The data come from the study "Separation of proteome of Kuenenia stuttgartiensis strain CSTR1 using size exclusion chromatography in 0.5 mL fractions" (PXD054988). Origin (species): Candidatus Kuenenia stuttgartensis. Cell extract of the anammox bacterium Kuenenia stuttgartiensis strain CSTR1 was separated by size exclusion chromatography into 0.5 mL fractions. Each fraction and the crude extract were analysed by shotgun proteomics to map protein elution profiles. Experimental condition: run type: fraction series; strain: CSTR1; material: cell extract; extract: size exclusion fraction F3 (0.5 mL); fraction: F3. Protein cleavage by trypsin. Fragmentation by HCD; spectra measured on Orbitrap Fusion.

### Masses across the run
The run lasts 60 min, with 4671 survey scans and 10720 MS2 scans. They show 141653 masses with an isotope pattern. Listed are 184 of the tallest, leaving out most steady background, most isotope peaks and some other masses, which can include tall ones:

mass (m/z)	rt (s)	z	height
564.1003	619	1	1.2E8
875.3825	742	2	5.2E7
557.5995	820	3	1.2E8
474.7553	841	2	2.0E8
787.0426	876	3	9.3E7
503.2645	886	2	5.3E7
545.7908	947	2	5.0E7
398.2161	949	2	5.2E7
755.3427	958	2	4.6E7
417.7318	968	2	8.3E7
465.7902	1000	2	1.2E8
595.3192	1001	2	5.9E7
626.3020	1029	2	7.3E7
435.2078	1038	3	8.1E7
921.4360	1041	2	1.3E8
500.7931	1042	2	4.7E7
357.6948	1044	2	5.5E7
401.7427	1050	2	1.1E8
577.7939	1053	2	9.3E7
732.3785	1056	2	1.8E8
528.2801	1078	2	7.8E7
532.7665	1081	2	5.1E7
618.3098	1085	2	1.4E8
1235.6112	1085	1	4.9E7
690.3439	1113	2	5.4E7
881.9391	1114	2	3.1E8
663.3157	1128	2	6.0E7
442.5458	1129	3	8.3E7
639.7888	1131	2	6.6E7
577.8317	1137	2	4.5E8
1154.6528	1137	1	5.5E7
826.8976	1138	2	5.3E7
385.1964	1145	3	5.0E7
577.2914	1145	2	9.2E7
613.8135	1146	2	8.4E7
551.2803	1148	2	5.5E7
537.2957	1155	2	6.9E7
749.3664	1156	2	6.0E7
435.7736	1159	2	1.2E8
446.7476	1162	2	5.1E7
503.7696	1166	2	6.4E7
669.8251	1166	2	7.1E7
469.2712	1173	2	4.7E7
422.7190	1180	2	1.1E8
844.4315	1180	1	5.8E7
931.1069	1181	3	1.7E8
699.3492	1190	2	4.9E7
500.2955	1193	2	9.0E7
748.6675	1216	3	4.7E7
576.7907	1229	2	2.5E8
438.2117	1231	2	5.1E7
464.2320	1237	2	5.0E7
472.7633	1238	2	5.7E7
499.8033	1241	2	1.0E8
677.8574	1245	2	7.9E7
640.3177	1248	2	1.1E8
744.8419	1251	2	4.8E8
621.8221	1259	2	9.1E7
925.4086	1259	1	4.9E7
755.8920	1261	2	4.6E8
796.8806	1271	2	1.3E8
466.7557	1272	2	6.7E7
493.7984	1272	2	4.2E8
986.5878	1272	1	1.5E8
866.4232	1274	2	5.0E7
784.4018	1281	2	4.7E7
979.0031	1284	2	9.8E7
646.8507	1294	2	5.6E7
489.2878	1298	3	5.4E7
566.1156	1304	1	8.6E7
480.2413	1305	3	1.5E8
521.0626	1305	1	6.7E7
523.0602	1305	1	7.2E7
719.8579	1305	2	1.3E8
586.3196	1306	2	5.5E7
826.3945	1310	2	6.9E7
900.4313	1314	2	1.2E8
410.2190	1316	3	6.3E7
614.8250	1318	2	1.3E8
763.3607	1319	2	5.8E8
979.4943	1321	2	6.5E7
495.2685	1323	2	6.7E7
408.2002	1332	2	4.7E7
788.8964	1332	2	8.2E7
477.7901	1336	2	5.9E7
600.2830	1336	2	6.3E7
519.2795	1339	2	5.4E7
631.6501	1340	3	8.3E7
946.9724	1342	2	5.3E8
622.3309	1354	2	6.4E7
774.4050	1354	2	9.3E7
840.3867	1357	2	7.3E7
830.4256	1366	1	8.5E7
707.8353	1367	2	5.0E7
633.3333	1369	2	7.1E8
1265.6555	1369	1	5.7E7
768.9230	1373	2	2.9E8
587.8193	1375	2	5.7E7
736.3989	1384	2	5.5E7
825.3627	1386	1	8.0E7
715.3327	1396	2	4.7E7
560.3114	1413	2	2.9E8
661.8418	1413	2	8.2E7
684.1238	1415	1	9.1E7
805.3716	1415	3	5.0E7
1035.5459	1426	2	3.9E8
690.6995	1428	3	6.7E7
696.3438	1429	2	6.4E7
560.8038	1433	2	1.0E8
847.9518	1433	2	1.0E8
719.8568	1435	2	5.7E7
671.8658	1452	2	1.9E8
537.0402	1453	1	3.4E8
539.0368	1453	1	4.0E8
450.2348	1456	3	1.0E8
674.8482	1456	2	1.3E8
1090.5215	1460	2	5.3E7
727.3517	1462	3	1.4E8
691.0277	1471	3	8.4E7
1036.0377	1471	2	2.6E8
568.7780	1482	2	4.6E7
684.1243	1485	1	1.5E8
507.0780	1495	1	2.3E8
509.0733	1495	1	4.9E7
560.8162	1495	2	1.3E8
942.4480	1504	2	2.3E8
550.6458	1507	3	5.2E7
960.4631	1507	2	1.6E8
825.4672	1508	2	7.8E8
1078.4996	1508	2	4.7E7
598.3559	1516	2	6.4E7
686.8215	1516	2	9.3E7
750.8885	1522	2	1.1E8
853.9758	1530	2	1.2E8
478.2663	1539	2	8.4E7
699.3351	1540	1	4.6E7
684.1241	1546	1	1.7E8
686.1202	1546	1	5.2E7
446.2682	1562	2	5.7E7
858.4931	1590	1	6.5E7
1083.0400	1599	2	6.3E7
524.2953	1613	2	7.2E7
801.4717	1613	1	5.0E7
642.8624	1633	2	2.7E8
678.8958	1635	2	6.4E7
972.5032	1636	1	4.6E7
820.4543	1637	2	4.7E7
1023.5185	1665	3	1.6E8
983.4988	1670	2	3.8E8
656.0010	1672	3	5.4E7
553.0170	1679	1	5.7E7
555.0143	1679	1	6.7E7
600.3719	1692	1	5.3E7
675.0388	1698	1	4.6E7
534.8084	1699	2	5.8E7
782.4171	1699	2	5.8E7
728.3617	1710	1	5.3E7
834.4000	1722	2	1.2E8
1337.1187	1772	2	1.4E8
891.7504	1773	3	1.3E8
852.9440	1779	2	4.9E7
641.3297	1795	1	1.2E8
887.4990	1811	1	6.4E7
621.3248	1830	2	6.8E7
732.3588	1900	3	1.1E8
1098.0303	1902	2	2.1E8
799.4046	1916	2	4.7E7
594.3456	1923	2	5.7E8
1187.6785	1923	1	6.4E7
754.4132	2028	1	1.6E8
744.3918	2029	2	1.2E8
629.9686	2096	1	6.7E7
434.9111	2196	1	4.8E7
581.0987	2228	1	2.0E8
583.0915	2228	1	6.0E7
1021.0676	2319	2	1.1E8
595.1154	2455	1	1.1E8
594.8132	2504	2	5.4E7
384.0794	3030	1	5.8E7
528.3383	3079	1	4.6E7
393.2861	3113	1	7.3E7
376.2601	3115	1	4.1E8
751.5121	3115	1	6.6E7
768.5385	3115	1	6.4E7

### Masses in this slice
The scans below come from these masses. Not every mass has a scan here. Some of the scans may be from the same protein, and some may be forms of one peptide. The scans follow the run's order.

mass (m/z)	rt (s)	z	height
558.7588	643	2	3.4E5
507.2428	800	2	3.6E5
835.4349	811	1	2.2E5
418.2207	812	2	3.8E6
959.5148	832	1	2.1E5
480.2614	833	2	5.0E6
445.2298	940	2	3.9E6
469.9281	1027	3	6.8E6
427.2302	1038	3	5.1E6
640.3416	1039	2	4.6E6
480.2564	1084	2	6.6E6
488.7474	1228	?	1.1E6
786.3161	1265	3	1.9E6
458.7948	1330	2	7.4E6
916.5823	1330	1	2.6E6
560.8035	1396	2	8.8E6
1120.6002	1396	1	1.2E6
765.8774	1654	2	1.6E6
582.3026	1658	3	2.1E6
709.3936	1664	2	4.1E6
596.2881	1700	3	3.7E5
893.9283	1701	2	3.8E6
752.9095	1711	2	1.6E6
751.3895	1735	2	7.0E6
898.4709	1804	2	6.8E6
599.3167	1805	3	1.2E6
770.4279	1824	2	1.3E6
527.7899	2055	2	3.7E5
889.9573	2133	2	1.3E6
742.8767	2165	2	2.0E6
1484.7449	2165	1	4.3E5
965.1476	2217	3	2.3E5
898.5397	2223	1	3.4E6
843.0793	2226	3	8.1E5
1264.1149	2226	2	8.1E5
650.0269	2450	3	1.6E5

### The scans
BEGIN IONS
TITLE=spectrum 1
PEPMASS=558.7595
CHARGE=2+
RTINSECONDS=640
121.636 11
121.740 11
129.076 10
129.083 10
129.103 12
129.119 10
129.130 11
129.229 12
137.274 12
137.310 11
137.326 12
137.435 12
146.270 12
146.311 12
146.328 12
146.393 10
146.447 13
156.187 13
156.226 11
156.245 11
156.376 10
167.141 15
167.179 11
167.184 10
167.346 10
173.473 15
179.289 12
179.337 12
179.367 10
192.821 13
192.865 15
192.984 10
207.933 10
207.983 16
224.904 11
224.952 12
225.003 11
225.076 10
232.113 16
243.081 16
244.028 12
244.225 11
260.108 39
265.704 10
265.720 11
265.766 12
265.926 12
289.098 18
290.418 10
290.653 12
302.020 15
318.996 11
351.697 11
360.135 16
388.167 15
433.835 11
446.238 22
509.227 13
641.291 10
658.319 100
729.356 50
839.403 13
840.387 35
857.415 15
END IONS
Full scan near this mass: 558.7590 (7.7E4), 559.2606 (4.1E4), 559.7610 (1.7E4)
Assignment: VC(+57.02)QAPDGNQK (confident)
From: Putative ResB-like c-type cytochrome synthesis protein (resB, A0A6G7GKN6, Kuenenia stuttgartiensis)
Explained peaks:
446.24	y4+
658.32	y6+
729.36	y7+
857.42	y8+
509.23	y9++
260.11	b2+
388.17	b3+
129.10	y1-H2O+
641.29	y6-NH3+
839.40	y8-H2O+
840.39	y8-NH3+
232.11	a2+
360.14	internal C(+57.02)QA

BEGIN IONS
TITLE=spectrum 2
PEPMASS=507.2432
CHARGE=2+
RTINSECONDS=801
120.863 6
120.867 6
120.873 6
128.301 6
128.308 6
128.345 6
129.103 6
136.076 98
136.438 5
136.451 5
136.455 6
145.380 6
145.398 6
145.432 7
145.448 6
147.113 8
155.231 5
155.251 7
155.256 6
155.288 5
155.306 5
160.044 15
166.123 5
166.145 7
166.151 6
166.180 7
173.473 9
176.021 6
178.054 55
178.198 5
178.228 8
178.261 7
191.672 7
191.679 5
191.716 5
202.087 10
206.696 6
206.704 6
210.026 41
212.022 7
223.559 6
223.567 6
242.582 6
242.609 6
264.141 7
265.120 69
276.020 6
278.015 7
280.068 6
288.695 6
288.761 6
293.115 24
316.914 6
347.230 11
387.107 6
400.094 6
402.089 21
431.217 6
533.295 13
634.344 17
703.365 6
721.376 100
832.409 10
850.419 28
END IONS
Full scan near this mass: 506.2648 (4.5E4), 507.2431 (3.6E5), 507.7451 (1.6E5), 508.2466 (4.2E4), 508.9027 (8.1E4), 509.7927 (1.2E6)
Assignment: YESTGESIK (confident)
From: Putative ResB-like c-type cytochrome synthesis protein (resB, A0A6G7GKN6, Kuenenia stuttgartiensis)
Explained peaks:
147.11	y1+
347.23	y3+
533.30	y5+
634.34	y6+
721.38	y7+
850.42	y8+
293.12	b2+
129.10	y1-H2O+
703.37	y7-H2O+
832.41	y8-H2O+
265.12	a2+
136.08	immonium Y

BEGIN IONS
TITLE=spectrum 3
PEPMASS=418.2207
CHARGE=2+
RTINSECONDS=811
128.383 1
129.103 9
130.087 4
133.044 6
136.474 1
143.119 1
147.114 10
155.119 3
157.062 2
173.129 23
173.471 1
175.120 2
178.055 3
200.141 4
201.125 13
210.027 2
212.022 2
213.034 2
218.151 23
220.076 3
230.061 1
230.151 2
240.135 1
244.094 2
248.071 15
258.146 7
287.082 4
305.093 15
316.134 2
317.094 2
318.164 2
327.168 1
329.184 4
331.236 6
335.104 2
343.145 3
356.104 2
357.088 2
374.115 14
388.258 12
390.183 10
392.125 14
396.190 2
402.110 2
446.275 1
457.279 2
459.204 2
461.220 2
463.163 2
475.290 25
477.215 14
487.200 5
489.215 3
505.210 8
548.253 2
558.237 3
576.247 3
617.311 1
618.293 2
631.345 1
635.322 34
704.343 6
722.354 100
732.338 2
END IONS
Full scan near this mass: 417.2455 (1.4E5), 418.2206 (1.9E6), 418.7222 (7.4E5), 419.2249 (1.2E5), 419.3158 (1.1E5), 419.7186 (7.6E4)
Assignment: ISC(+57.02)SGIAK (confident)
From: Putative ResB-like c-type cytochrome synthesis protein (resB, A0A6G7GKN6, Kuenenia stuttgartiensis)
Explained peaks:
147.11	y1+
218.15	y2+
331.24	y3+
388.26	y4+
475.29	y5+
635.32	y6+
318.16	y6++
722.35	y7+
201.13	b2+
505.21	b5+
618.29	b6+
129.10	y1-H2O+
130.09	y1-NH3+
200.14	y2-H2O+
457.28	y5-H2O+
617.31	y6-H2O+
704.34	y7-H2O+
343.15	b3-H2O+
487.20	b5-H2O+
173.13	a2+
477.22	a5+
220.08	internal SC(+57.02)-CO
230.06	internal SC(+57.02)-H2O
240.14	internal SGI-H2O
248.07	internal SC(+57.02)
258.15	internal SGI
287.08	internal C(+57.02)SG-H2O
305.09	internal C(+57.02)SG
317.09	internal SC(+57.02)S-H2O
329.18	internal SGIA
335.10	internal SC(+57.02)S
392.13	internal SC(+57.02)SG
133.04	immonium C(cam)

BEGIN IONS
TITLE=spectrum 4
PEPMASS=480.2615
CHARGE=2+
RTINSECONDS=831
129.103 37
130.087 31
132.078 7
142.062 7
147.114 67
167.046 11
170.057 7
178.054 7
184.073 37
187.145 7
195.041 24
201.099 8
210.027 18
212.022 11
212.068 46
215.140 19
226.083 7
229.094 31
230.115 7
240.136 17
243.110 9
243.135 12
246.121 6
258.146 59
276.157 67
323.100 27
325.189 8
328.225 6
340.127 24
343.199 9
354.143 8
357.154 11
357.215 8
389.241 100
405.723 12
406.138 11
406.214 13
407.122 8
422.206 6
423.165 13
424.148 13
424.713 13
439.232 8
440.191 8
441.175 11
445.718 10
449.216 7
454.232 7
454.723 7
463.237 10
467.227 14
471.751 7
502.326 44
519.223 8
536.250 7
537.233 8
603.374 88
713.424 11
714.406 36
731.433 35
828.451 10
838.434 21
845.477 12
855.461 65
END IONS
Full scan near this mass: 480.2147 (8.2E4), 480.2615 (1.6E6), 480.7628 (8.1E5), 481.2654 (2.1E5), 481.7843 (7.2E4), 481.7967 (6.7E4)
Assignment: NNQTIIEK (confident)
From: Putative ResB-like c-type cytochrome synthesis protein (resB, A0A6G7GKN6, Kuenenia stuttgartiensis)
Explained peaks:
147.11	y1+
276.16	y2+
389.24	y3+
502.33	y4+
603.37	y5+
731.43	y6+
845.48	y7+
229.09	b2+
357.15	b3+
129.10	y1-H2O+
130.09	y1-NH3+
258.15	y2-H2O+
713.42	y6-H2O+
714.41	y6-NH3+
357.22	y6-H2O++
828.45	y7-NH3+
212.07	b2-NH3+
340.13	b3-NH3+
440.19	b4-H2O+
441.18	b4-NH3+
201.10	a2+
471.75	prec-NH3++
187.15	internal TI-CO
215.14	internal TI
230.12	internal QT
243.11	internal NQ
243.14	internal IE
325.19	internal QTI-H2O
328.23	internal TII
343.20	internal QTI

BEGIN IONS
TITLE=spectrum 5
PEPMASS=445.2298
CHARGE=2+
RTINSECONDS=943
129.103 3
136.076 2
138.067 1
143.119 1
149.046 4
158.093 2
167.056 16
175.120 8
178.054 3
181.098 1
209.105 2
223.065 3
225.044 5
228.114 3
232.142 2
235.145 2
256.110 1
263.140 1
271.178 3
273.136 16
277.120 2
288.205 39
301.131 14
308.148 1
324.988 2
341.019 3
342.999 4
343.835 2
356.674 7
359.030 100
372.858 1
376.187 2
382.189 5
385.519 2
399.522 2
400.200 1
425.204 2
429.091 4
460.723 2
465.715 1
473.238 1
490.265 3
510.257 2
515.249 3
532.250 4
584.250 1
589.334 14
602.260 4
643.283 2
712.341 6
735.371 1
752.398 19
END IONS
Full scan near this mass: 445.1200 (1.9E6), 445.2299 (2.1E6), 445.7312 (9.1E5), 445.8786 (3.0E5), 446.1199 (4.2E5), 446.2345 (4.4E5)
Assignment: HYVSDLR (confident)
From: Putative ResB-like c-type cytochrome synthesis protein (resB, A0A6G7GKN6, Kuenenia stuttgartiensis)
Explained peaks:
175.12	y1+
288.21	y2+
490.27	y4+
589.33	y5+
752.40	y6+
301.13	b2+
400.20	b3+
602.26	b5+
158.09	y1-NH3+
271.18	y2-NH3+
473.24	y4-NH3+
735.37	y6-NH3+
382.19	b3-H2O+
584.25	b5-H2O+
273.14	a2+
136.08	immonium Y

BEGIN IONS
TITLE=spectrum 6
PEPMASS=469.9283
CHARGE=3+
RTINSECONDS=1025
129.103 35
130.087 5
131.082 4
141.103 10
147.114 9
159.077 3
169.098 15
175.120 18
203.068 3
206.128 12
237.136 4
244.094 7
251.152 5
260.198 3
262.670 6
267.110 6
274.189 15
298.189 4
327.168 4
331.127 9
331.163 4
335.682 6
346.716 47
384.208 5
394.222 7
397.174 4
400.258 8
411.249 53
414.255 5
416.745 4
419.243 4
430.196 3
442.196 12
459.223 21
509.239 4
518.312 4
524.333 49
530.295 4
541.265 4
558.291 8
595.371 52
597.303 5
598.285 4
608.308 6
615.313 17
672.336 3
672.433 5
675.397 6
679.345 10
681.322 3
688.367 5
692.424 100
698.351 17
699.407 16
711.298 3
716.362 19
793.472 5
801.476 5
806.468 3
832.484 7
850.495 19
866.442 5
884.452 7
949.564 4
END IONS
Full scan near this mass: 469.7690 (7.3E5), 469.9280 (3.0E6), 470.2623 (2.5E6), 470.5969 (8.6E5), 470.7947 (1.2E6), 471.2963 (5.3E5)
Assignment: KSDQVGTPAIHVR (confident)
From: Putative ResB-like c-type cytochrome synthesis protein (resB, A0A6G7GKN6, Kuenenia stuttgartiensis)
Explained peaks:
175.12	y1+
274.19	y2+
411.25	y3+
206.13	y3++
524.33	y4+
262.67	y4++
595.37	y5+
298.19	y5++
692.42	y6+
346.72	y6++
793.47	y7+
850.50	y8+
949.56	y9+
331.16	b3+
459.22	b4+
558.29	b5+
615.31	b6+
716.36	b7+
884.45	b9+
394.22	y3-NH3+
675.40	y6-NH3+
832.48	y8-H2O+
416.75	y8-H2O++
442.20	b4-NH3+
541.27	b5-NH3+
597.30	b6-H2O+
598.29	b6-NH3+
698.35	b7-H2O+
866.44	b9-H2O+
530.30	a5+
688.37	a7+
131.08	internal GT-CO
141.10	internal PA-CO
159.08	internal GT
169.10	internal PA
203.07	internal SD
237.14	internal HV
244.09	internal DQ
251.15	internal IH
327.17	internal GTPA
331.13	internal SDQ
419.24	internal PAIH
430.20	internal SDQV
518.31	internal PAIHV

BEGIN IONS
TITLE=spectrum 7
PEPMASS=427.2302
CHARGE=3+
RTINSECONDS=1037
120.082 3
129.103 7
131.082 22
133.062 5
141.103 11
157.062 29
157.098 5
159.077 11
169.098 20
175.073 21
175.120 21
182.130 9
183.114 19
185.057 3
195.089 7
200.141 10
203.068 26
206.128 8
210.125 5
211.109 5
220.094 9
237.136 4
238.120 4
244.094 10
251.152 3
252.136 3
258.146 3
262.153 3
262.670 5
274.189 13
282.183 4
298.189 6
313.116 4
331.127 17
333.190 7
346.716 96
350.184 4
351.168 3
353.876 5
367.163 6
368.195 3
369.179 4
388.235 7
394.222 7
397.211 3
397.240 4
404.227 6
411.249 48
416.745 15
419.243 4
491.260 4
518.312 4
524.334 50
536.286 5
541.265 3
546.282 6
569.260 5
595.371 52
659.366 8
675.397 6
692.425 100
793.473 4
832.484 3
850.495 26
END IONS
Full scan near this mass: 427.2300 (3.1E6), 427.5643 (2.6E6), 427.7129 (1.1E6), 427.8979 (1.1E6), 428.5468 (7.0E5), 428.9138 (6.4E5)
Against scan 6, the neutral mass is about 128.09 Da lighter. Recurring here: that scan's y4+, y4++, y5+, y5++, y6+, y6++, y7+ and y8+. Shifted by that mass: scan 6's b3+ to 203.07 (b2+ here), b4+ to 331.13 (b3+ here).
Assignment: SDQVGTPAIHVR (confident)
From: Putative ResB-like c-type cytochrome synthesis protein (resB, A0A6G7GKN6, Kuenenia stuttgartiensis)
Explained peaks:
175.12	y1+
274.19	y2+
411.25	y3+
206.13	y3++
524.33	y4+
262.67	y4++
595.37	y5+
298.19	y5++
692.43	y6+
346.72	y6++
793.47	y7+
397.24	y7++
850.50	y8+
203.07	b2+
331.13	b3+
394.22	y3-NH3+
675.40	y6-NH3+
388.24	y7-H2O++
832.48	y8-H2O+
416.75	y8-H2O++
185.06	b2-H2O+
313.12	b3-H2O+
175.07	a2+
129.10	internal VG-CO
131.08	internal GT-CO
141.10	internal PA-CO
157.10	internal VG
159.08	internal GT
169.10	internal PA
237.14	internal HV
244.09	internal DQ
251.15	internal IH
258.15	internal VGT
282.18	internal PAI
419.24	internal PAIH
518.31	internal PAIHV

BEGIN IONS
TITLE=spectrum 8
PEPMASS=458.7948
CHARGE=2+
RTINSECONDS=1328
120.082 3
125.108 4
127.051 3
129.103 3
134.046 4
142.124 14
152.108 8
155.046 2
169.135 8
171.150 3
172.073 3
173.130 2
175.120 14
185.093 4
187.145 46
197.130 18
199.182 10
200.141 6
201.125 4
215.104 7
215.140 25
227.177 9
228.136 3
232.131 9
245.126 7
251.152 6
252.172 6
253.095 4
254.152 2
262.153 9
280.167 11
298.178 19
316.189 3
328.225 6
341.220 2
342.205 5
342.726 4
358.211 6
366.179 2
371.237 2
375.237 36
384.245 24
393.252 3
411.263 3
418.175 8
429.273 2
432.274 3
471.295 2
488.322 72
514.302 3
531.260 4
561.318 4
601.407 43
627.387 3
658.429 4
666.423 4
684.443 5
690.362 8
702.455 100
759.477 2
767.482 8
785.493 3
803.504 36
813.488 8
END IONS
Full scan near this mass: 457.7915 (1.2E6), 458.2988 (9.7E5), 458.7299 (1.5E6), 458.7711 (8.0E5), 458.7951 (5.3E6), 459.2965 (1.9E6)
Assignment: LTTLIISR (confident)
From: DNA-directed RNA polymerase subunit omega (rpoZ, Q1Q2T3, Kuenenia stuttgartiensis)
Explained peaks:
175.12	y1+
262.15	y2+
375.24	y3+
488.32	y4+
601.41	y5+
702.46	y6+
803.50	y7+
215.14	b2+
316.19	b3+
429.27	b4+
245.13	y2-NH3+
358.21	y3-NH3+
471.30	y4-NH3+
684.44	y6-H2O+
342.73	y6-H2O++
785.49	y7-H2O+
393.25	y7-H2O++
197.13	b2-H2O+
298.18	b3-H2O+
411.26	b4-H2O+
187.15	a2+
173.13	internal IS-CO
199.18	internal LI-CO
201.13	internal IS
227.18	internal LI
328.23	internal TLI

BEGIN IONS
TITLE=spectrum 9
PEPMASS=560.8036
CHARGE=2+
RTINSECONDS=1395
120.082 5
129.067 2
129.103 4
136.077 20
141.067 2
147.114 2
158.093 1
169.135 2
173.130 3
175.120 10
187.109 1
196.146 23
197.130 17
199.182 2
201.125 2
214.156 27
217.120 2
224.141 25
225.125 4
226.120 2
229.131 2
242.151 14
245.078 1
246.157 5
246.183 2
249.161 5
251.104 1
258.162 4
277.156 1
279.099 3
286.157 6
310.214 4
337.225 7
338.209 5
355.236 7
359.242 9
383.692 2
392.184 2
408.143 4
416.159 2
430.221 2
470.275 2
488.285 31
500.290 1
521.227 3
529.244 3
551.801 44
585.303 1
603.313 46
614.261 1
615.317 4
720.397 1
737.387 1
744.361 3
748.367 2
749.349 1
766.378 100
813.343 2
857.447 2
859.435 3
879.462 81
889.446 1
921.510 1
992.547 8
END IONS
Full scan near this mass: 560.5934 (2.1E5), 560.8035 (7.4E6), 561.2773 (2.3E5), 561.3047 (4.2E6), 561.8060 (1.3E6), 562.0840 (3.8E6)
Assignment: QLIYDEIAR (confident)
From: Chaperonin GroEL (groEL, Q1PY41, Kuenenia stuttgartiensis)
Explained peaks:
175.12	y1+
246.16	y2+
359.24	y3+
488.29	y4+
603.31	y5+
766.38	y6+
383.69	y6++
879.46	y7+
992.55	y8+
242.15	b2+
355.24	b3+
158.09	y1-NH3+
229.13	y2-NH3+
470.28	y4-H2O+
585.30	y5-H2O+
748.37	y6-H2O+
749.35	y6-NH3+
224.14	b2-H2O+
225.13	b2-NH3+
337.23	b3-H2O+
338.21	b3-NH3+
500.29	b4-H2O+
615.32	b5-H2O+
744.36	b6-H2O+
857.45	b7-H2O+
214.16	a2+
551.80	prec-H2O++
245.08	internal DE
249.16	internal IY-CO
251.10	internal YD-CO
277.16	internal IY
279.10	internal YD
392.18	internal IYD
408.14	internal YDE
521.23	internal IYDE
136.08	immonium Y

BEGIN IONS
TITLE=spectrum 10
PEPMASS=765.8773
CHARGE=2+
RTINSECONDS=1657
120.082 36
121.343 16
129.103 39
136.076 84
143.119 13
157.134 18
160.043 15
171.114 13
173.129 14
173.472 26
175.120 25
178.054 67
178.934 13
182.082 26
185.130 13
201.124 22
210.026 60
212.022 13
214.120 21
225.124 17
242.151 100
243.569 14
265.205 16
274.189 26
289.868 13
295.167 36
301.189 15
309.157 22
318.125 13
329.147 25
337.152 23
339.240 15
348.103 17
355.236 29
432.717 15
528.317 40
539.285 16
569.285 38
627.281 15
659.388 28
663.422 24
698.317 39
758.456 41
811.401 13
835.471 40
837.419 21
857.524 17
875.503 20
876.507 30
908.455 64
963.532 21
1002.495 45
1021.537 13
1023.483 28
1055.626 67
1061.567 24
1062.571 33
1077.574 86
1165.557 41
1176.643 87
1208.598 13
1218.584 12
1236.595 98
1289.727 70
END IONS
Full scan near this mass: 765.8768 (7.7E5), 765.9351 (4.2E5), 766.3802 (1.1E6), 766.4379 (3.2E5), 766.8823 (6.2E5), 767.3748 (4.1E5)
Assignment: VNDPLKYDGYAIY (confident)
From: Putative ResB-like c-type cytochrome synthesis protein (resB, A0A6G7GKN6, Kuenenia stuttgartiensis)
Explained peaks:
182.08	y1+
295.17	y2+
214.12	b2+
329.15	b3+
539.29	b5+
1002.50	b9+
1165.56	b10+
1236.60	b11+
1218.58	b11-H2O+
1208.60	a11+
339.24	internal PLK
136.08	immonium Y

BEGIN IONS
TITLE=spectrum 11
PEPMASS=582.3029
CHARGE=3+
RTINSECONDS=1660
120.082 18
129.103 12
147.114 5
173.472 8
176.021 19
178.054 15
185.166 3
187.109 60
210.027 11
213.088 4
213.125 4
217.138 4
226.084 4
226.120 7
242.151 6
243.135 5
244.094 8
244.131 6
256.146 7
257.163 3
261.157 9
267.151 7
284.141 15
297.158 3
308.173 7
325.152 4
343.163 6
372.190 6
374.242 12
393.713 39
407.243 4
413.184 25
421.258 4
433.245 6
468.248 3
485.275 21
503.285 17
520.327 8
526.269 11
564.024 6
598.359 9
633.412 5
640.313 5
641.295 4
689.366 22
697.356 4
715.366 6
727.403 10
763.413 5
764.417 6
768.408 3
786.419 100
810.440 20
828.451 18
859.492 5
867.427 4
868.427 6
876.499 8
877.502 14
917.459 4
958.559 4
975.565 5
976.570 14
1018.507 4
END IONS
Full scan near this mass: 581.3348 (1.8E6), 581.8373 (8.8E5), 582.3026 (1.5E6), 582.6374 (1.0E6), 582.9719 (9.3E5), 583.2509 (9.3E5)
Assignment: DKQILETMPWELNK (confident)
From: Putative ResB-like c-type cytochrome synthesis protein (resB, A0A6G7GKN6, Kuenenia stuttgartiensis)
Explained peaks:
147.11	y1+
261.16	y2+
374.24	y3+
503.29	y4+
689.37	y5+
786.42	y6+
393.71	y6++
917.46	y7+
1018.51	y8+
244.13	b2+
372.19	b3+
485.28	b4+
598.36	b5+
727.40	b6+
828.45	b7+
129.10	y1-H2O+
768.41	y6-H2O+
226.12	b2-H2O+
468.25	b4-NH3+
810.44	b7-H2O+
242.15	internal QI
243.14	internal LE
256.15	internal PW-CO
257.16	internal KQ
284.14	internal PW
413.18	internal PWE
526.27	internal PWEL
640.31	internal PWELN

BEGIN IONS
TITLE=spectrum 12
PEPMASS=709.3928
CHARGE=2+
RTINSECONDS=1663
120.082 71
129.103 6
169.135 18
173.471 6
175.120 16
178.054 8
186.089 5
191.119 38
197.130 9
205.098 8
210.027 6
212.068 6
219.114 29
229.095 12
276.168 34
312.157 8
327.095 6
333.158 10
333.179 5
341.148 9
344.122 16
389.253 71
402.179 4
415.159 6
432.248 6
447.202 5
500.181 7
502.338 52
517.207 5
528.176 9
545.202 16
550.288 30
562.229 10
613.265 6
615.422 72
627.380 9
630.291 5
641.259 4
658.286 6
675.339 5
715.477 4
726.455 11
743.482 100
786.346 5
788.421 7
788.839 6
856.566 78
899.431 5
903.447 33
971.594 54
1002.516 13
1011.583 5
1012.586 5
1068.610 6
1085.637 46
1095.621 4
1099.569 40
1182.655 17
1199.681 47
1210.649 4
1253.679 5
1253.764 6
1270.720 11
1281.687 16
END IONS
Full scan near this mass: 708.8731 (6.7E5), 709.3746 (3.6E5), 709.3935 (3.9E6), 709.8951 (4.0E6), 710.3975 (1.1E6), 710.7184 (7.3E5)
Assignment: FANNDLQLIITR (confident)
From: Putative ResB-like c-type cytochrome synthesis protein (resB, A0A6G7GKN6, Kuenenia stuttgartiensis)
Explained peaks:
175.12	y1+
276.17	y2+
389.25	y3+
502.34	y4+
615.42	y5+
743.48	y6+
856.57	y7+
971.59	y8+
1085.64	y9+
1199.68	y10+
1270.72	y11+
219.11	b2+
333.16	b3+
447.20	b4+
562.23	b5+
726.46	y6-NH3+
1068.61	y9-NH3+
1182.66	y10-NH3+
545.20	b5-NH3+
658.29	b6-NH3+
786.35	b7-NH3+
899.43	b8-NH3+
191.12	a2+
186.09	internal AN
229.10	internal NN
344.12	internal NND
415.16	internal ANND
120.08	immonium F

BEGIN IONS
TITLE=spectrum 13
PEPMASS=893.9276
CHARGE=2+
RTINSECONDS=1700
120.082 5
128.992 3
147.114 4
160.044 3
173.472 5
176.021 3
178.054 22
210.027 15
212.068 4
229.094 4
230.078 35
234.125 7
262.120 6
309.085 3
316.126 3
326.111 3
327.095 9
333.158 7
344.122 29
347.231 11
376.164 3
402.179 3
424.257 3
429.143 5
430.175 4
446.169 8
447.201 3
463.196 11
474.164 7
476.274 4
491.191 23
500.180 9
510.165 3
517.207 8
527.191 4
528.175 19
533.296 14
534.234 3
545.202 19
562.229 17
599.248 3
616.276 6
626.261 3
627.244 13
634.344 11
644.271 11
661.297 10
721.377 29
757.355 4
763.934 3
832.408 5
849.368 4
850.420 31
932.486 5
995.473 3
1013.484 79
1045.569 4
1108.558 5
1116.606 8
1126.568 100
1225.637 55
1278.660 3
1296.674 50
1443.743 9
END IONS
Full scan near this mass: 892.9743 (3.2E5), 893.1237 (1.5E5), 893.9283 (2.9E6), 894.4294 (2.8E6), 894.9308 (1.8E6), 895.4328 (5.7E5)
Relative to scan 2, the neutral mass is about 773.37 Da heavier. Shared peaks include that scan's y1+, y3+, y5+, y6+, y7+ and y8+.
Assignment: DNNFAVLYESTGESIK (confident)
From: Putative ResB-like c-type cytochrome synthesis protein (resB, A0A6G7GKN6, Kuenenia stuttgartiensis)
Explained peaks:
147.11	y1+
347.23	y3+
476.27	y4+
533.30	y5+
634.34	y6+
721.38	y7+
850.42	y8+
1013.48	y9+
1126.57	y10+
1225.64	y11+
1296.67	y12+
1443.74	y13+
230.08	b2+
344.12	b3+
491.19	b4+
562.23	b5+
661.30	b6+
832.41	y8-H2O+
995.47	y9-H2O+
1108.56	y10-H2O+
1278.66	y12-H2O+
212.07	b2-H2O+
326.11	b3-H2O+
327.10	b3-NH3+
474.16	b4-NH3+
545.20	b5-NH3+
644.27	b6-NH3+
757.36	b7-NH3+
316.13	a3+
463.20	a4+
534.23	a5+
229.09	internal NN
234.13	internal NF-CO
262.12	internal NF
333.16	internal NFA
376.16	internal NNF
447.20	internal NNFA
120.08	immonium F

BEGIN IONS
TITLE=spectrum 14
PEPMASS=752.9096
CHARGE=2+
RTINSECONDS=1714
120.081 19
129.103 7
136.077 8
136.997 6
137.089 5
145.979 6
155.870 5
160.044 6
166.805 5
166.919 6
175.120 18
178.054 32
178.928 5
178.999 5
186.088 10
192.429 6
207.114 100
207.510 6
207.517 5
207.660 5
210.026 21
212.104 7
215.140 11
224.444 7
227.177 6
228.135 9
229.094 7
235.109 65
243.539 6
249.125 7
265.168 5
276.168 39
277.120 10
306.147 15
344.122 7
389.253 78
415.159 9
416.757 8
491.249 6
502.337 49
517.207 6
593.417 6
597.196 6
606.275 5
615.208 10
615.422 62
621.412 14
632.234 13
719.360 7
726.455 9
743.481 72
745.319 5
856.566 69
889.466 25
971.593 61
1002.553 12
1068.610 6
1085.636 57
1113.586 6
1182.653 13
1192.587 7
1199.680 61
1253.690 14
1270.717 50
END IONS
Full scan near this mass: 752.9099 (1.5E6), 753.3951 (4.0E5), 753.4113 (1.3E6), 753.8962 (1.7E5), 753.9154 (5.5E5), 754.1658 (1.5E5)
Against scan 12, the neutral mass is about 87.03 Da heavier. The peaks in common include scan 12's y4+, y5+, y6+, y7+, y8+, y9+, y10+ and y11+. Moved by the same mass: scan 12's b2+ to 306.15 (b3+ here).
Assignment: SFANNDLQLIITR (confident)
From: Putative ResB-like c-type cytochrome synthesis protein (resB, A0A6G7GKN6, Kuenenia stuttgartiensis)
Explained peaks:
175.12	y1+
276.17	y2+
389.25	y3+
502.34	y4+
615.42	y5+
743.48	y6+
856.57	y7+
971.59	y8+
1085.64	y9+
1199.68	y10+
1270.72	y11+
235.11	b2+
306.15	b3+
726.46	y6-NH3+
1068.61	y9-NH3+
1182.65	y10-NH3+
1253.69	y11-NH3+
517.21	b5-NH3+
632.23	b6-NH3+
745.32	b7-NH3+
207.11	a2+
186.09	internal AN
215.14	internal IT
227.18	internal LI
229.09	internal NN
344.12	internal NND
415.16	internal ANND
120.08	immonium F

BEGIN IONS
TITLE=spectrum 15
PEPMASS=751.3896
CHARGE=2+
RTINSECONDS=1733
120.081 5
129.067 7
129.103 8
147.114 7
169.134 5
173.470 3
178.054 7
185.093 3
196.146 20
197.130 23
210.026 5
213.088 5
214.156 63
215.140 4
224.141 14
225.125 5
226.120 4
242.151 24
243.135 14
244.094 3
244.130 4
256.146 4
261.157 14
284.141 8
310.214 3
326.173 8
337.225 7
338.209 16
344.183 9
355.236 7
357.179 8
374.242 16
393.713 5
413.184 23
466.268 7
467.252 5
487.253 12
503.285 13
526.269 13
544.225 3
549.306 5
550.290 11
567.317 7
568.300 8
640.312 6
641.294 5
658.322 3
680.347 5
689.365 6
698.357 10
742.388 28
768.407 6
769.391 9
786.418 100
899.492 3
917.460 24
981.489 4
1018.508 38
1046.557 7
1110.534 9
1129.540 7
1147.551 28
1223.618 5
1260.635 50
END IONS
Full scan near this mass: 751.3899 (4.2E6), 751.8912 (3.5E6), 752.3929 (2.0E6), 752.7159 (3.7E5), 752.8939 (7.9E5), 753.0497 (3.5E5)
Against scan 11, this peptide measures about 243.12 Da lighter. Recurring here: that scan's y2+, y3+, y4+, y5+, y6+, y6++, y7+ and y8+. Shifted by that mass: that scan's b4+ to 242.15 (b2+ here), b5+ to 355.24 (b3+ here).
Assignment: QILETMPWELNK (confident)
From: Putative ResB-like c-type cytochrome synthesis protein (resB, A0A6G7GKN6, Kuenenia stuttgartiensis)
Explained peaks:
147.11	y1+
261.16	y2+
374.24	y3+
503.29	y4+
689.37	y5+
786.42	y6+
393.71	y6++
917.46	y7+
1018.51	y8+
1147.55	y9+
1260.64	y10+
242.15	b2+
355.24	b3+
129.10	y1-H2O+
244.13	y2-NH3+
768.41	y6-H2O+
769.39	y6-NH3+
1129.54	y9-H2O+
224.14	b2-H2O+
225.13	b2-NH3+
337.23	b3-H2O+
338.21	b3-NH3+
466.27	b4-H2O+
467.25	b4-NH3+
567.32	b5-H2O+
568.30	b5-NH3+
698.36	b6-H2O+
981.49	b8-H2O+
1110.53	b9-H2O+
1223.62	b10-H2O+
214.16	a2+
742.39	prec-H2O++
215.14	internal LE-CO
243.14	internal LE
256.15	internal PW-CO
284.14	internal PW
326.17	internal LET-H2O
344.18	internal LET
357.18	internal ELN
413.18	internal PWE
526.27	internal PWEL
544.23	internal MPWE
640.31	internal PWELN

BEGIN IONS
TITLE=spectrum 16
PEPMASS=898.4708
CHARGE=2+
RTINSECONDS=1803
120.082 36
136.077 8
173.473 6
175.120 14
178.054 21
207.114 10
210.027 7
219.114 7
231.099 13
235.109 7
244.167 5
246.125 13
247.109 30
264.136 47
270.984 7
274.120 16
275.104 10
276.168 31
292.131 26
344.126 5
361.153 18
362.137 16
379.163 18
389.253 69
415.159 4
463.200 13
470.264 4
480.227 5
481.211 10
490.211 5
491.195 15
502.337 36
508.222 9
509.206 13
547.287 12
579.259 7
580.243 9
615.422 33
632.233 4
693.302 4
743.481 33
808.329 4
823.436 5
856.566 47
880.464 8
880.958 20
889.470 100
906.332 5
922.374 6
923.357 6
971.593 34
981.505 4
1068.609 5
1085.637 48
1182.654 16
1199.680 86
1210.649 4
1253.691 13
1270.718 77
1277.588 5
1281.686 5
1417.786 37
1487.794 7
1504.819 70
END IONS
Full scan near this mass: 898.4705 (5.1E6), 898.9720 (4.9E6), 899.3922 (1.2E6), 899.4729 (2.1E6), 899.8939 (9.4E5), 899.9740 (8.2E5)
Against scan 14, this peptide measures about 291.12 Da heavier. The peaks in common include scan 14's y4+, y5+, y6+, y7+, y8+, y9+, y10+ and y11+.
Assignment: QYSFANNDLQLIITR (confident)
From: Putative ResB-like c-type cytochrome synthesis protein (resB, A0A6G7GKN6, Kuenenia stuttgartiensis)
Explained peaks:
175.12	y1+
276.17	y2+
389.25	y3+
502.34	y4+
615.42	y5+
743.48	y6+
856.57	y7+
971.59	y8+
1085.64	y9+
1199.68	y10+
1270.72	y11+
1417.79	y12+
1504.82	y13+
292.13	b2+
379.16	b3+
1068.61	y9-NH3+
1182.65	y10-NH3+
1253.69	y11-NH3+
1487.79	y13-NH3+
274.12	b2-H2O+
275.10	b2-NH3+
361.15	b3-H2O+
362.14	b3-NH3+
508.22	b4-H2O+
509.21	b4-NH3+
579.26	b5-H2O+
580.24	b5-NH3+
693.30	b6-H2O+
808.33	b7-NH3+
922.37	b8-H2O+
923.36	b8-NH3+
1277.59	b11-NH3+
264.14	a2+
889.47	prec-H2O++
207.11	internal SF-CO
219.11	internal FA
235.11	internal SF
415.16	internal ANND
470.26	internal DLQL
120.08	immonium F
136.08	immonium Y

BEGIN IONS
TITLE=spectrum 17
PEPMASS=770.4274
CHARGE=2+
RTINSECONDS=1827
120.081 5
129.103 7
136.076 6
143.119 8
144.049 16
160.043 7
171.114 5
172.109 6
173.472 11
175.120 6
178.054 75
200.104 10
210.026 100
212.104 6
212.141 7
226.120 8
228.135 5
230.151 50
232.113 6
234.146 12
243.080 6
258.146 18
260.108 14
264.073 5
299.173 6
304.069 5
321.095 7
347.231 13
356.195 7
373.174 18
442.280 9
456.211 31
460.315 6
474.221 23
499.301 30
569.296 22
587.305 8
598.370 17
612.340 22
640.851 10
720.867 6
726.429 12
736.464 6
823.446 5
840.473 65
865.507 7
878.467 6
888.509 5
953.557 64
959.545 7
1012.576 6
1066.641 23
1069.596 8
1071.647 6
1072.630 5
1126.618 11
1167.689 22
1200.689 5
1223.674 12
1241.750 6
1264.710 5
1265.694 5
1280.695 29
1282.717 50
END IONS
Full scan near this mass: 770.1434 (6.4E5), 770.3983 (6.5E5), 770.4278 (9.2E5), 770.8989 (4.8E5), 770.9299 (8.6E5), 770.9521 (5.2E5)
Assignment: (+57.02)-SLDTLINQVGGPLR (tentative)
From: DNA-directed RNA polymerase subunit omega (rpoZ, Q1Q2T3, Kuenenia stuttgartiensis), if the peptide is right
Explained peaks:
175.12	y1+
442.28	y4+
499.30	y5+
598.37	y6+
726.43	y7+
840.47	y8+
953.56	y9+
1066.64	y10+
1167.69	y11+
1282.72	y12+
258.15	b2+
373.17	b3+
474.22	b4+
587.31	b5+
823.45	y8-NH3+
1264.71	y12-H2O+
1265.69	y12-NH3+
456.21	b4-H2O+
569.30	b5-H2O+
230.15	a2+
212.10	internal GGP
228.14	internal IN
356.20	internal INQ

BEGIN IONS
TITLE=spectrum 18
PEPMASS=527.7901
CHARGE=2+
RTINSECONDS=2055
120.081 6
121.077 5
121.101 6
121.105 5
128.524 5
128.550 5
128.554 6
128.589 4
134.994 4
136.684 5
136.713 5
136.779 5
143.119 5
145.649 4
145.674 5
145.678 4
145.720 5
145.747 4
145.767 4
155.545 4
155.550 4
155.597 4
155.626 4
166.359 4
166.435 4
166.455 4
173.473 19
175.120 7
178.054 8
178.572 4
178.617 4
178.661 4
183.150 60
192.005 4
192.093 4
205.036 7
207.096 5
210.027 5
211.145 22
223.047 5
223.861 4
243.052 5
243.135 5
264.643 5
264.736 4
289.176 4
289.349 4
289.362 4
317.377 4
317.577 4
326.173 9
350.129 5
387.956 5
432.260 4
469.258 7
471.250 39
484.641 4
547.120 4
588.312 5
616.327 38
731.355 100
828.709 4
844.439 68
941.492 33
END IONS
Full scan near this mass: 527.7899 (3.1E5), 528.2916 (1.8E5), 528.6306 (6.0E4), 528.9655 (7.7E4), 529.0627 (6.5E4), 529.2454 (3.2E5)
Assignment: LPIDFFFR (confident)
From: protein-glutamate O-methyltransferase (KsCSTR_09340, A0A6G7GLX1, Kuenenia stuttgartiensis)
Explained peaks:
175.12	y1+
469.26	y3+
616.33	y4+
731.36	y5+
844.44	y6+
941.49	y7+
471.25	y7++
211.15	b2+
183.15	a2+
326.17	internal PID
120.08	immonium F

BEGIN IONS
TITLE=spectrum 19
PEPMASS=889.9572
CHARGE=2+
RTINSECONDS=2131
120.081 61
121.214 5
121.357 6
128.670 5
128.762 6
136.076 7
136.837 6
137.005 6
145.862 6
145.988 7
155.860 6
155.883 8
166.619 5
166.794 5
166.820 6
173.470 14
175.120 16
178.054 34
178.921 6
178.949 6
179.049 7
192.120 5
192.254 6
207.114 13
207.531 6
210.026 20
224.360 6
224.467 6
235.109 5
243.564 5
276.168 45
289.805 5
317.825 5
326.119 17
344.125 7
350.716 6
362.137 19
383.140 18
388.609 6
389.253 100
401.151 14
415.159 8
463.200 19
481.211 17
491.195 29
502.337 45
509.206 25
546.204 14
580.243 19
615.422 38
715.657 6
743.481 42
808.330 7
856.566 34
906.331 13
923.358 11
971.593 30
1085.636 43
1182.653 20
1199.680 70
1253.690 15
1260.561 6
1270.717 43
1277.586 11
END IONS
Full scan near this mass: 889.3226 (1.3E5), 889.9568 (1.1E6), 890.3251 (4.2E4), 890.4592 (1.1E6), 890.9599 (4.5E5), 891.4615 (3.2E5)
Compared with scan 16, the neutral mass is about 17.03 Da lighter. Shared peaks include scan 16's y4+, y5+, y6+, y7+, y8+, y9+, y10+ and y11+. Moved by the same mass: that scan's b3+ to 362.14.
Assignment: (-17.03)-QYSFANNDLQLIITR (confident)
From: Putative ResB-like c-type cytochrome synthesis protein (resB, A0A6G7GKN6, Kuenenia stuttgartiensis)
Explained peaks:
175.12	y1+
276.17	y2+
389.25	y3+
502.34	y4+
615.42	y5+
743.48	y6+
856.57	y7+
971.59	y8+
1085.64	y9+
1199.68	y10+
1270.72	y11+
362.14	b3+
509.21	b4+
580.24	b5+
808.33	b7+
923.36	b8+
1277.59	b11+
1182.65	y10-NH3+
1253.69	y11-NH3+
344.13	b3-H2O+
491.20	b4-H2O+
906.33	b8-NH3+
1260.56	b11-NH3+
481.21	a4+
207.11	internal SF-CO
235.11	internal SF
415.16	internal ANND
120.08	immonium F
136.08	immonium Y

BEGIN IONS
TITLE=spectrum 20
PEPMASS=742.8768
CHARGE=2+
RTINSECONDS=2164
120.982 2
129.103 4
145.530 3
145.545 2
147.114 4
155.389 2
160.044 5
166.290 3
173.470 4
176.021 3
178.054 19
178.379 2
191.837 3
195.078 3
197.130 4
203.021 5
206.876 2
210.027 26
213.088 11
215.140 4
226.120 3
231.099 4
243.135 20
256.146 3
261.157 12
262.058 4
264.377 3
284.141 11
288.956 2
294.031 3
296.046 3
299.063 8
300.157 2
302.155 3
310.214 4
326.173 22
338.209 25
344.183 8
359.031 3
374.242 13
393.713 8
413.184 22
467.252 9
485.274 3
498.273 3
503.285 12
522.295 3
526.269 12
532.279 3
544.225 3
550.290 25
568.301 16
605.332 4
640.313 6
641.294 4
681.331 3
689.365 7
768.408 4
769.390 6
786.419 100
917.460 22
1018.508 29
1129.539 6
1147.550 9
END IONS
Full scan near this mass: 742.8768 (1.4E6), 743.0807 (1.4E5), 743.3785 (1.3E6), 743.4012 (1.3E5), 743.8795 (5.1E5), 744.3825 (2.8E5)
Compared with scan 15, the neutral mass is about 17.03 Da lighter. Shared peaks include that scan's y3+, y4+, y5+, y6+, y6++, y7+, y8+ and y9+. Shifted by that mass: scan 15's b3+ to 338.21.
Assignment: (-17.03)-QILETMPWELNK (confident)
From: Putative ResB-like c-type cytochrome synthesis protein (resB, A0A6G7GKN6, Kuenenia stuttgartiensis)
Explained peaks:
147.11	y1+
261.16	y2+
374.24	y3+
503.29	y4+
689.37	y5+
786.42	y6+
393.71	y6++
917.46	y7+
1018.51	y8+
1147.55	y9+
338.21	b3+
467.25	b4+
568.30	b5+
129.10	y1-H2O+
485.27	y4-H2O+
768.41	y6-H2O+
769.39	y6-NH3+
1129.54	y9-H2O+
550.29	b5-H2O+
681.33	b6-H2O+
197.13	a2+
310.21	a3+
213.09	internal ET-H2O
215.14	internal LE-CO
231.10	internal ET
243.14	internal LE
256.15	internal PW-CO
284.14	internal PW
326.17	internal LET-H2O
344.18	internal LET
413.18	internal PWE
526.27	internal PWEL
544.23	internal MPWE
640.31	internal PWELN

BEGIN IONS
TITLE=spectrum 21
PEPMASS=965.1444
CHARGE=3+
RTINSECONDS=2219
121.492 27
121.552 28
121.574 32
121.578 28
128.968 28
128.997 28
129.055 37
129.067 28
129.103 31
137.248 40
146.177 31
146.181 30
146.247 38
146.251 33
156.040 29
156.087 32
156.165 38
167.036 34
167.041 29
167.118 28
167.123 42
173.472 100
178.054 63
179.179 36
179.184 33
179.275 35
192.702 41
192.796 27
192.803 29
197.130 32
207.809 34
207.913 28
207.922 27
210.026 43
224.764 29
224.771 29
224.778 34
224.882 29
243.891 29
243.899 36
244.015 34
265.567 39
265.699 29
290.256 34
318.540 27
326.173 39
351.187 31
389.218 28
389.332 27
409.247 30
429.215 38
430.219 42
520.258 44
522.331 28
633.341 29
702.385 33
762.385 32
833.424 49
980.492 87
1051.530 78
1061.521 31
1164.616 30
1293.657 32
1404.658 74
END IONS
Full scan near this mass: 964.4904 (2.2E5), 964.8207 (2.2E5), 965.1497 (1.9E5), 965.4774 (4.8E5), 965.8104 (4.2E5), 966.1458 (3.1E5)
Assignment: KAEPYIETEIDDPVEIAFAELMQNK (confident)
From: DNA-directed RNA polymerase subunit omega (rpoZ, Q1Q2T3, Kuenenia stuttgartiensis)
Explained peaks:
389.22	y3+
520.26	y4+
633.34	y5+
762.39	y6+
833.42	y7+
980.49	y8+
1051.53	y9+
1164.62	y10+
1293.66	y11+
702.39	b6+
1061.52	b9+
1404.66	b12+
129.10	y1-H2O+
326.17	internal PVE

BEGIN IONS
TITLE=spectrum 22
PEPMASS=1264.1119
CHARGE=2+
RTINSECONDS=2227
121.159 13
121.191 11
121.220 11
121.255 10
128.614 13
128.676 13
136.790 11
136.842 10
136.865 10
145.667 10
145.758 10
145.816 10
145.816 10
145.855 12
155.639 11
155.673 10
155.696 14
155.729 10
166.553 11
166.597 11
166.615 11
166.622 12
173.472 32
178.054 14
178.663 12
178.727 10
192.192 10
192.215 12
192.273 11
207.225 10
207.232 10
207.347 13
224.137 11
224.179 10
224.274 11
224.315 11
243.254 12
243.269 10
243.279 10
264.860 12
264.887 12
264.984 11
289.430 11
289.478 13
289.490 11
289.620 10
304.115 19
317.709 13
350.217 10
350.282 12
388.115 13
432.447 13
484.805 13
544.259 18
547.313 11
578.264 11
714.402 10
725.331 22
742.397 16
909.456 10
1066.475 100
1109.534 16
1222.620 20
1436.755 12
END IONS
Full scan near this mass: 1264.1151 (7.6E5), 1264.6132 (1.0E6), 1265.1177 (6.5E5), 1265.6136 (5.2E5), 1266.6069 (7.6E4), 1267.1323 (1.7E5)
Assignment: TSDIAGDGTTTATILAEAIFNEGMK (fairly confident)
From: Chaperonin GroEL (groEL, Q1PY41, Kuenenia stuttgartiensis)
Explained peaks:
578.26	y5+
725.33	y6+
909.46	y8+
1109.53	y10+
1222.62	y11+
1436.76	y13+
304.12	b3+

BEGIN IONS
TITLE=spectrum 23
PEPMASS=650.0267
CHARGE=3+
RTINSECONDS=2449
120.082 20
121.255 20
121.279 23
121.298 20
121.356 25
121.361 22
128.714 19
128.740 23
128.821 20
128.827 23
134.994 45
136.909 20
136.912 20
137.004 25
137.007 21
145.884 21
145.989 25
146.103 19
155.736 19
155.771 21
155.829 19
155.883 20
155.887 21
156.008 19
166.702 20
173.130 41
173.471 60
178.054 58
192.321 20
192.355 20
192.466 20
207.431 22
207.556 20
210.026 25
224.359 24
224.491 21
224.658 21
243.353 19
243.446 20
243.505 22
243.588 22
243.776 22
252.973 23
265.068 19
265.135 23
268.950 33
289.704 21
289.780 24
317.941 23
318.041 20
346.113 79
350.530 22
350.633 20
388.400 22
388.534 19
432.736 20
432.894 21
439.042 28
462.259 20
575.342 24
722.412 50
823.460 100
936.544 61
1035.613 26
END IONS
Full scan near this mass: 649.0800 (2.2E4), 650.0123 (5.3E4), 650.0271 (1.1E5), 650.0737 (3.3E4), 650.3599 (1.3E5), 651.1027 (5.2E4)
Assignment: TVDNVIDGVVITFIDVTK (fairly confident)
From: protein-glutamate O-methyltransferase (KsCSTR_09340, A0A6G7GLX1, Kuenenia stuttgartiensis)
Explained peaks:
462.26	y4+
575.34	y5+
722.41	y6+
823.46	y7+
936.54	y8+
1035.61	y9+
173.13	a2+
120.08	immonium F

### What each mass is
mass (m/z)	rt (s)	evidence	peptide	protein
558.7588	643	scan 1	VC(+57.02)QAPDGNQK	resB
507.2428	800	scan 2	YESTGESIK	resB
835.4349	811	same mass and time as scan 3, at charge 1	ISC(+57.02)SGIAK	resB
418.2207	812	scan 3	ISC(+57.02)SGIAK	resB
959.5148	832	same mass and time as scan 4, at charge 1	NNQTIIEK	resB
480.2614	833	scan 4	NNQTIIEK	resB
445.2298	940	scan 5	HYVSDLR	resB
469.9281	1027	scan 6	KSDQVGTPAIHVR	resB
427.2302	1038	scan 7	SDQVGTPAIHVR	resB
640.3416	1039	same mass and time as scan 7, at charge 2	SDQVGTPAIHVR	resB
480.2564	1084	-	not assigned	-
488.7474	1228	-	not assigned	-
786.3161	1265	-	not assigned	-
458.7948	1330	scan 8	LTTLIISR	rpoZ
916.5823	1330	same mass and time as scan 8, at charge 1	LTTLIISR	rpoZ
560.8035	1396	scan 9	QLIYDEIAR	groEL
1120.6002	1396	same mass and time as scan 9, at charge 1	QLIYDEIAR	groEL
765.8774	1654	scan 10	VNDPLKYDGYAIY	resB
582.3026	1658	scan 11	DKQILETMPWELNK	resB
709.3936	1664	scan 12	FANNDLQLIITR	resB
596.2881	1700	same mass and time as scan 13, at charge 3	DNNFAVLYESTGESIK	resB
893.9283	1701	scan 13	DNNFAVLYESTGESIK	resB
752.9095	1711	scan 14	SFANNDLQLIITR	resB
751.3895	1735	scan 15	QILETMPWELNK	resB
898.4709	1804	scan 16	QYSFANNDLQLIITR	resB
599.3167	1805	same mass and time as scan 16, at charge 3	QYSFANNDLQLIITR	resB
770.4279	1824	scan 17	(+57.02)-SLDTLINQVGGPLR (only a guess)	rpoZ, if the peptide is right
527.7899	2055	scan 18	LPIDFFFR	protein-glutamate O-methyltransferase (A0A6G7GLX1)
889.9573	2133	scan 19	(-17.03)-QYSFANNDLQLIITR	resB
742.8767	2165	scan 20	(-17.03)-QILETMPWELNK	resB
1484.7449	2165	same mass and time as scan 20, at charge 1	(-17.03)-QILETMPWELNK	resB
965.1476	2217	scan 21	KAEPYIETEIDDPVEIAFAELMQNK	rpoZ
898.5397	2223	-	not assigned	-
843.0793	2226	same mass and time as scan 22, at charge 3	TSDIAGDGTTTATILAEAIFNEGMK	groEL
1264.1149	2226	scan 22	TSDIAGDGTTTATILAEAIFNEGMK	groEL
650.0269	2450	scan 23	TVDNVIDGVVITFIDVTK	protein-glutamate O-methyltransferase (A0A6G7GLX1)

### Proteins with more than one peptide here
- Scans 1, 2, 3, 4, 5, 6, 7, 10, 11, 12, 13, 14, 15, 16, 19 and 20: 14 peptides of Putative ResB-like c-type cytochrome synthesis protein (resB, A0A6G7GKN6, Kuenenia stuttgartiensis). These scans cover residues 408-415, 425-434, 440-468, 482-494, 518-540, 544-551 and 555-567 of its 629 residues.
- Scans 8 and 21: 2 peptides of DNA-directed RNA polymerase subunit omega (rpoZ, Q1Q2T3, Kuenenia stuttgartiensis). These scans cover residues 19-26 and 33-57 of its 66 residues. Scan 17 may belong here too.
- Scans 9 and 22: 2 peptides of Chaperonin GroEL (groEL, Q1PY41, Kuenenia stuttgartiensis). These scans cover residues 5-13 and 81-105 of its 539 residues.
- Scans 18 and 23: 2 peptides of protein-glutamate O-methyltransferase (KsCSTR_09340, A0A6G7GLX1, Kuenenia stuttgartiensis). These scans cover residues 164-171 and 873-890 of its 1019 residues.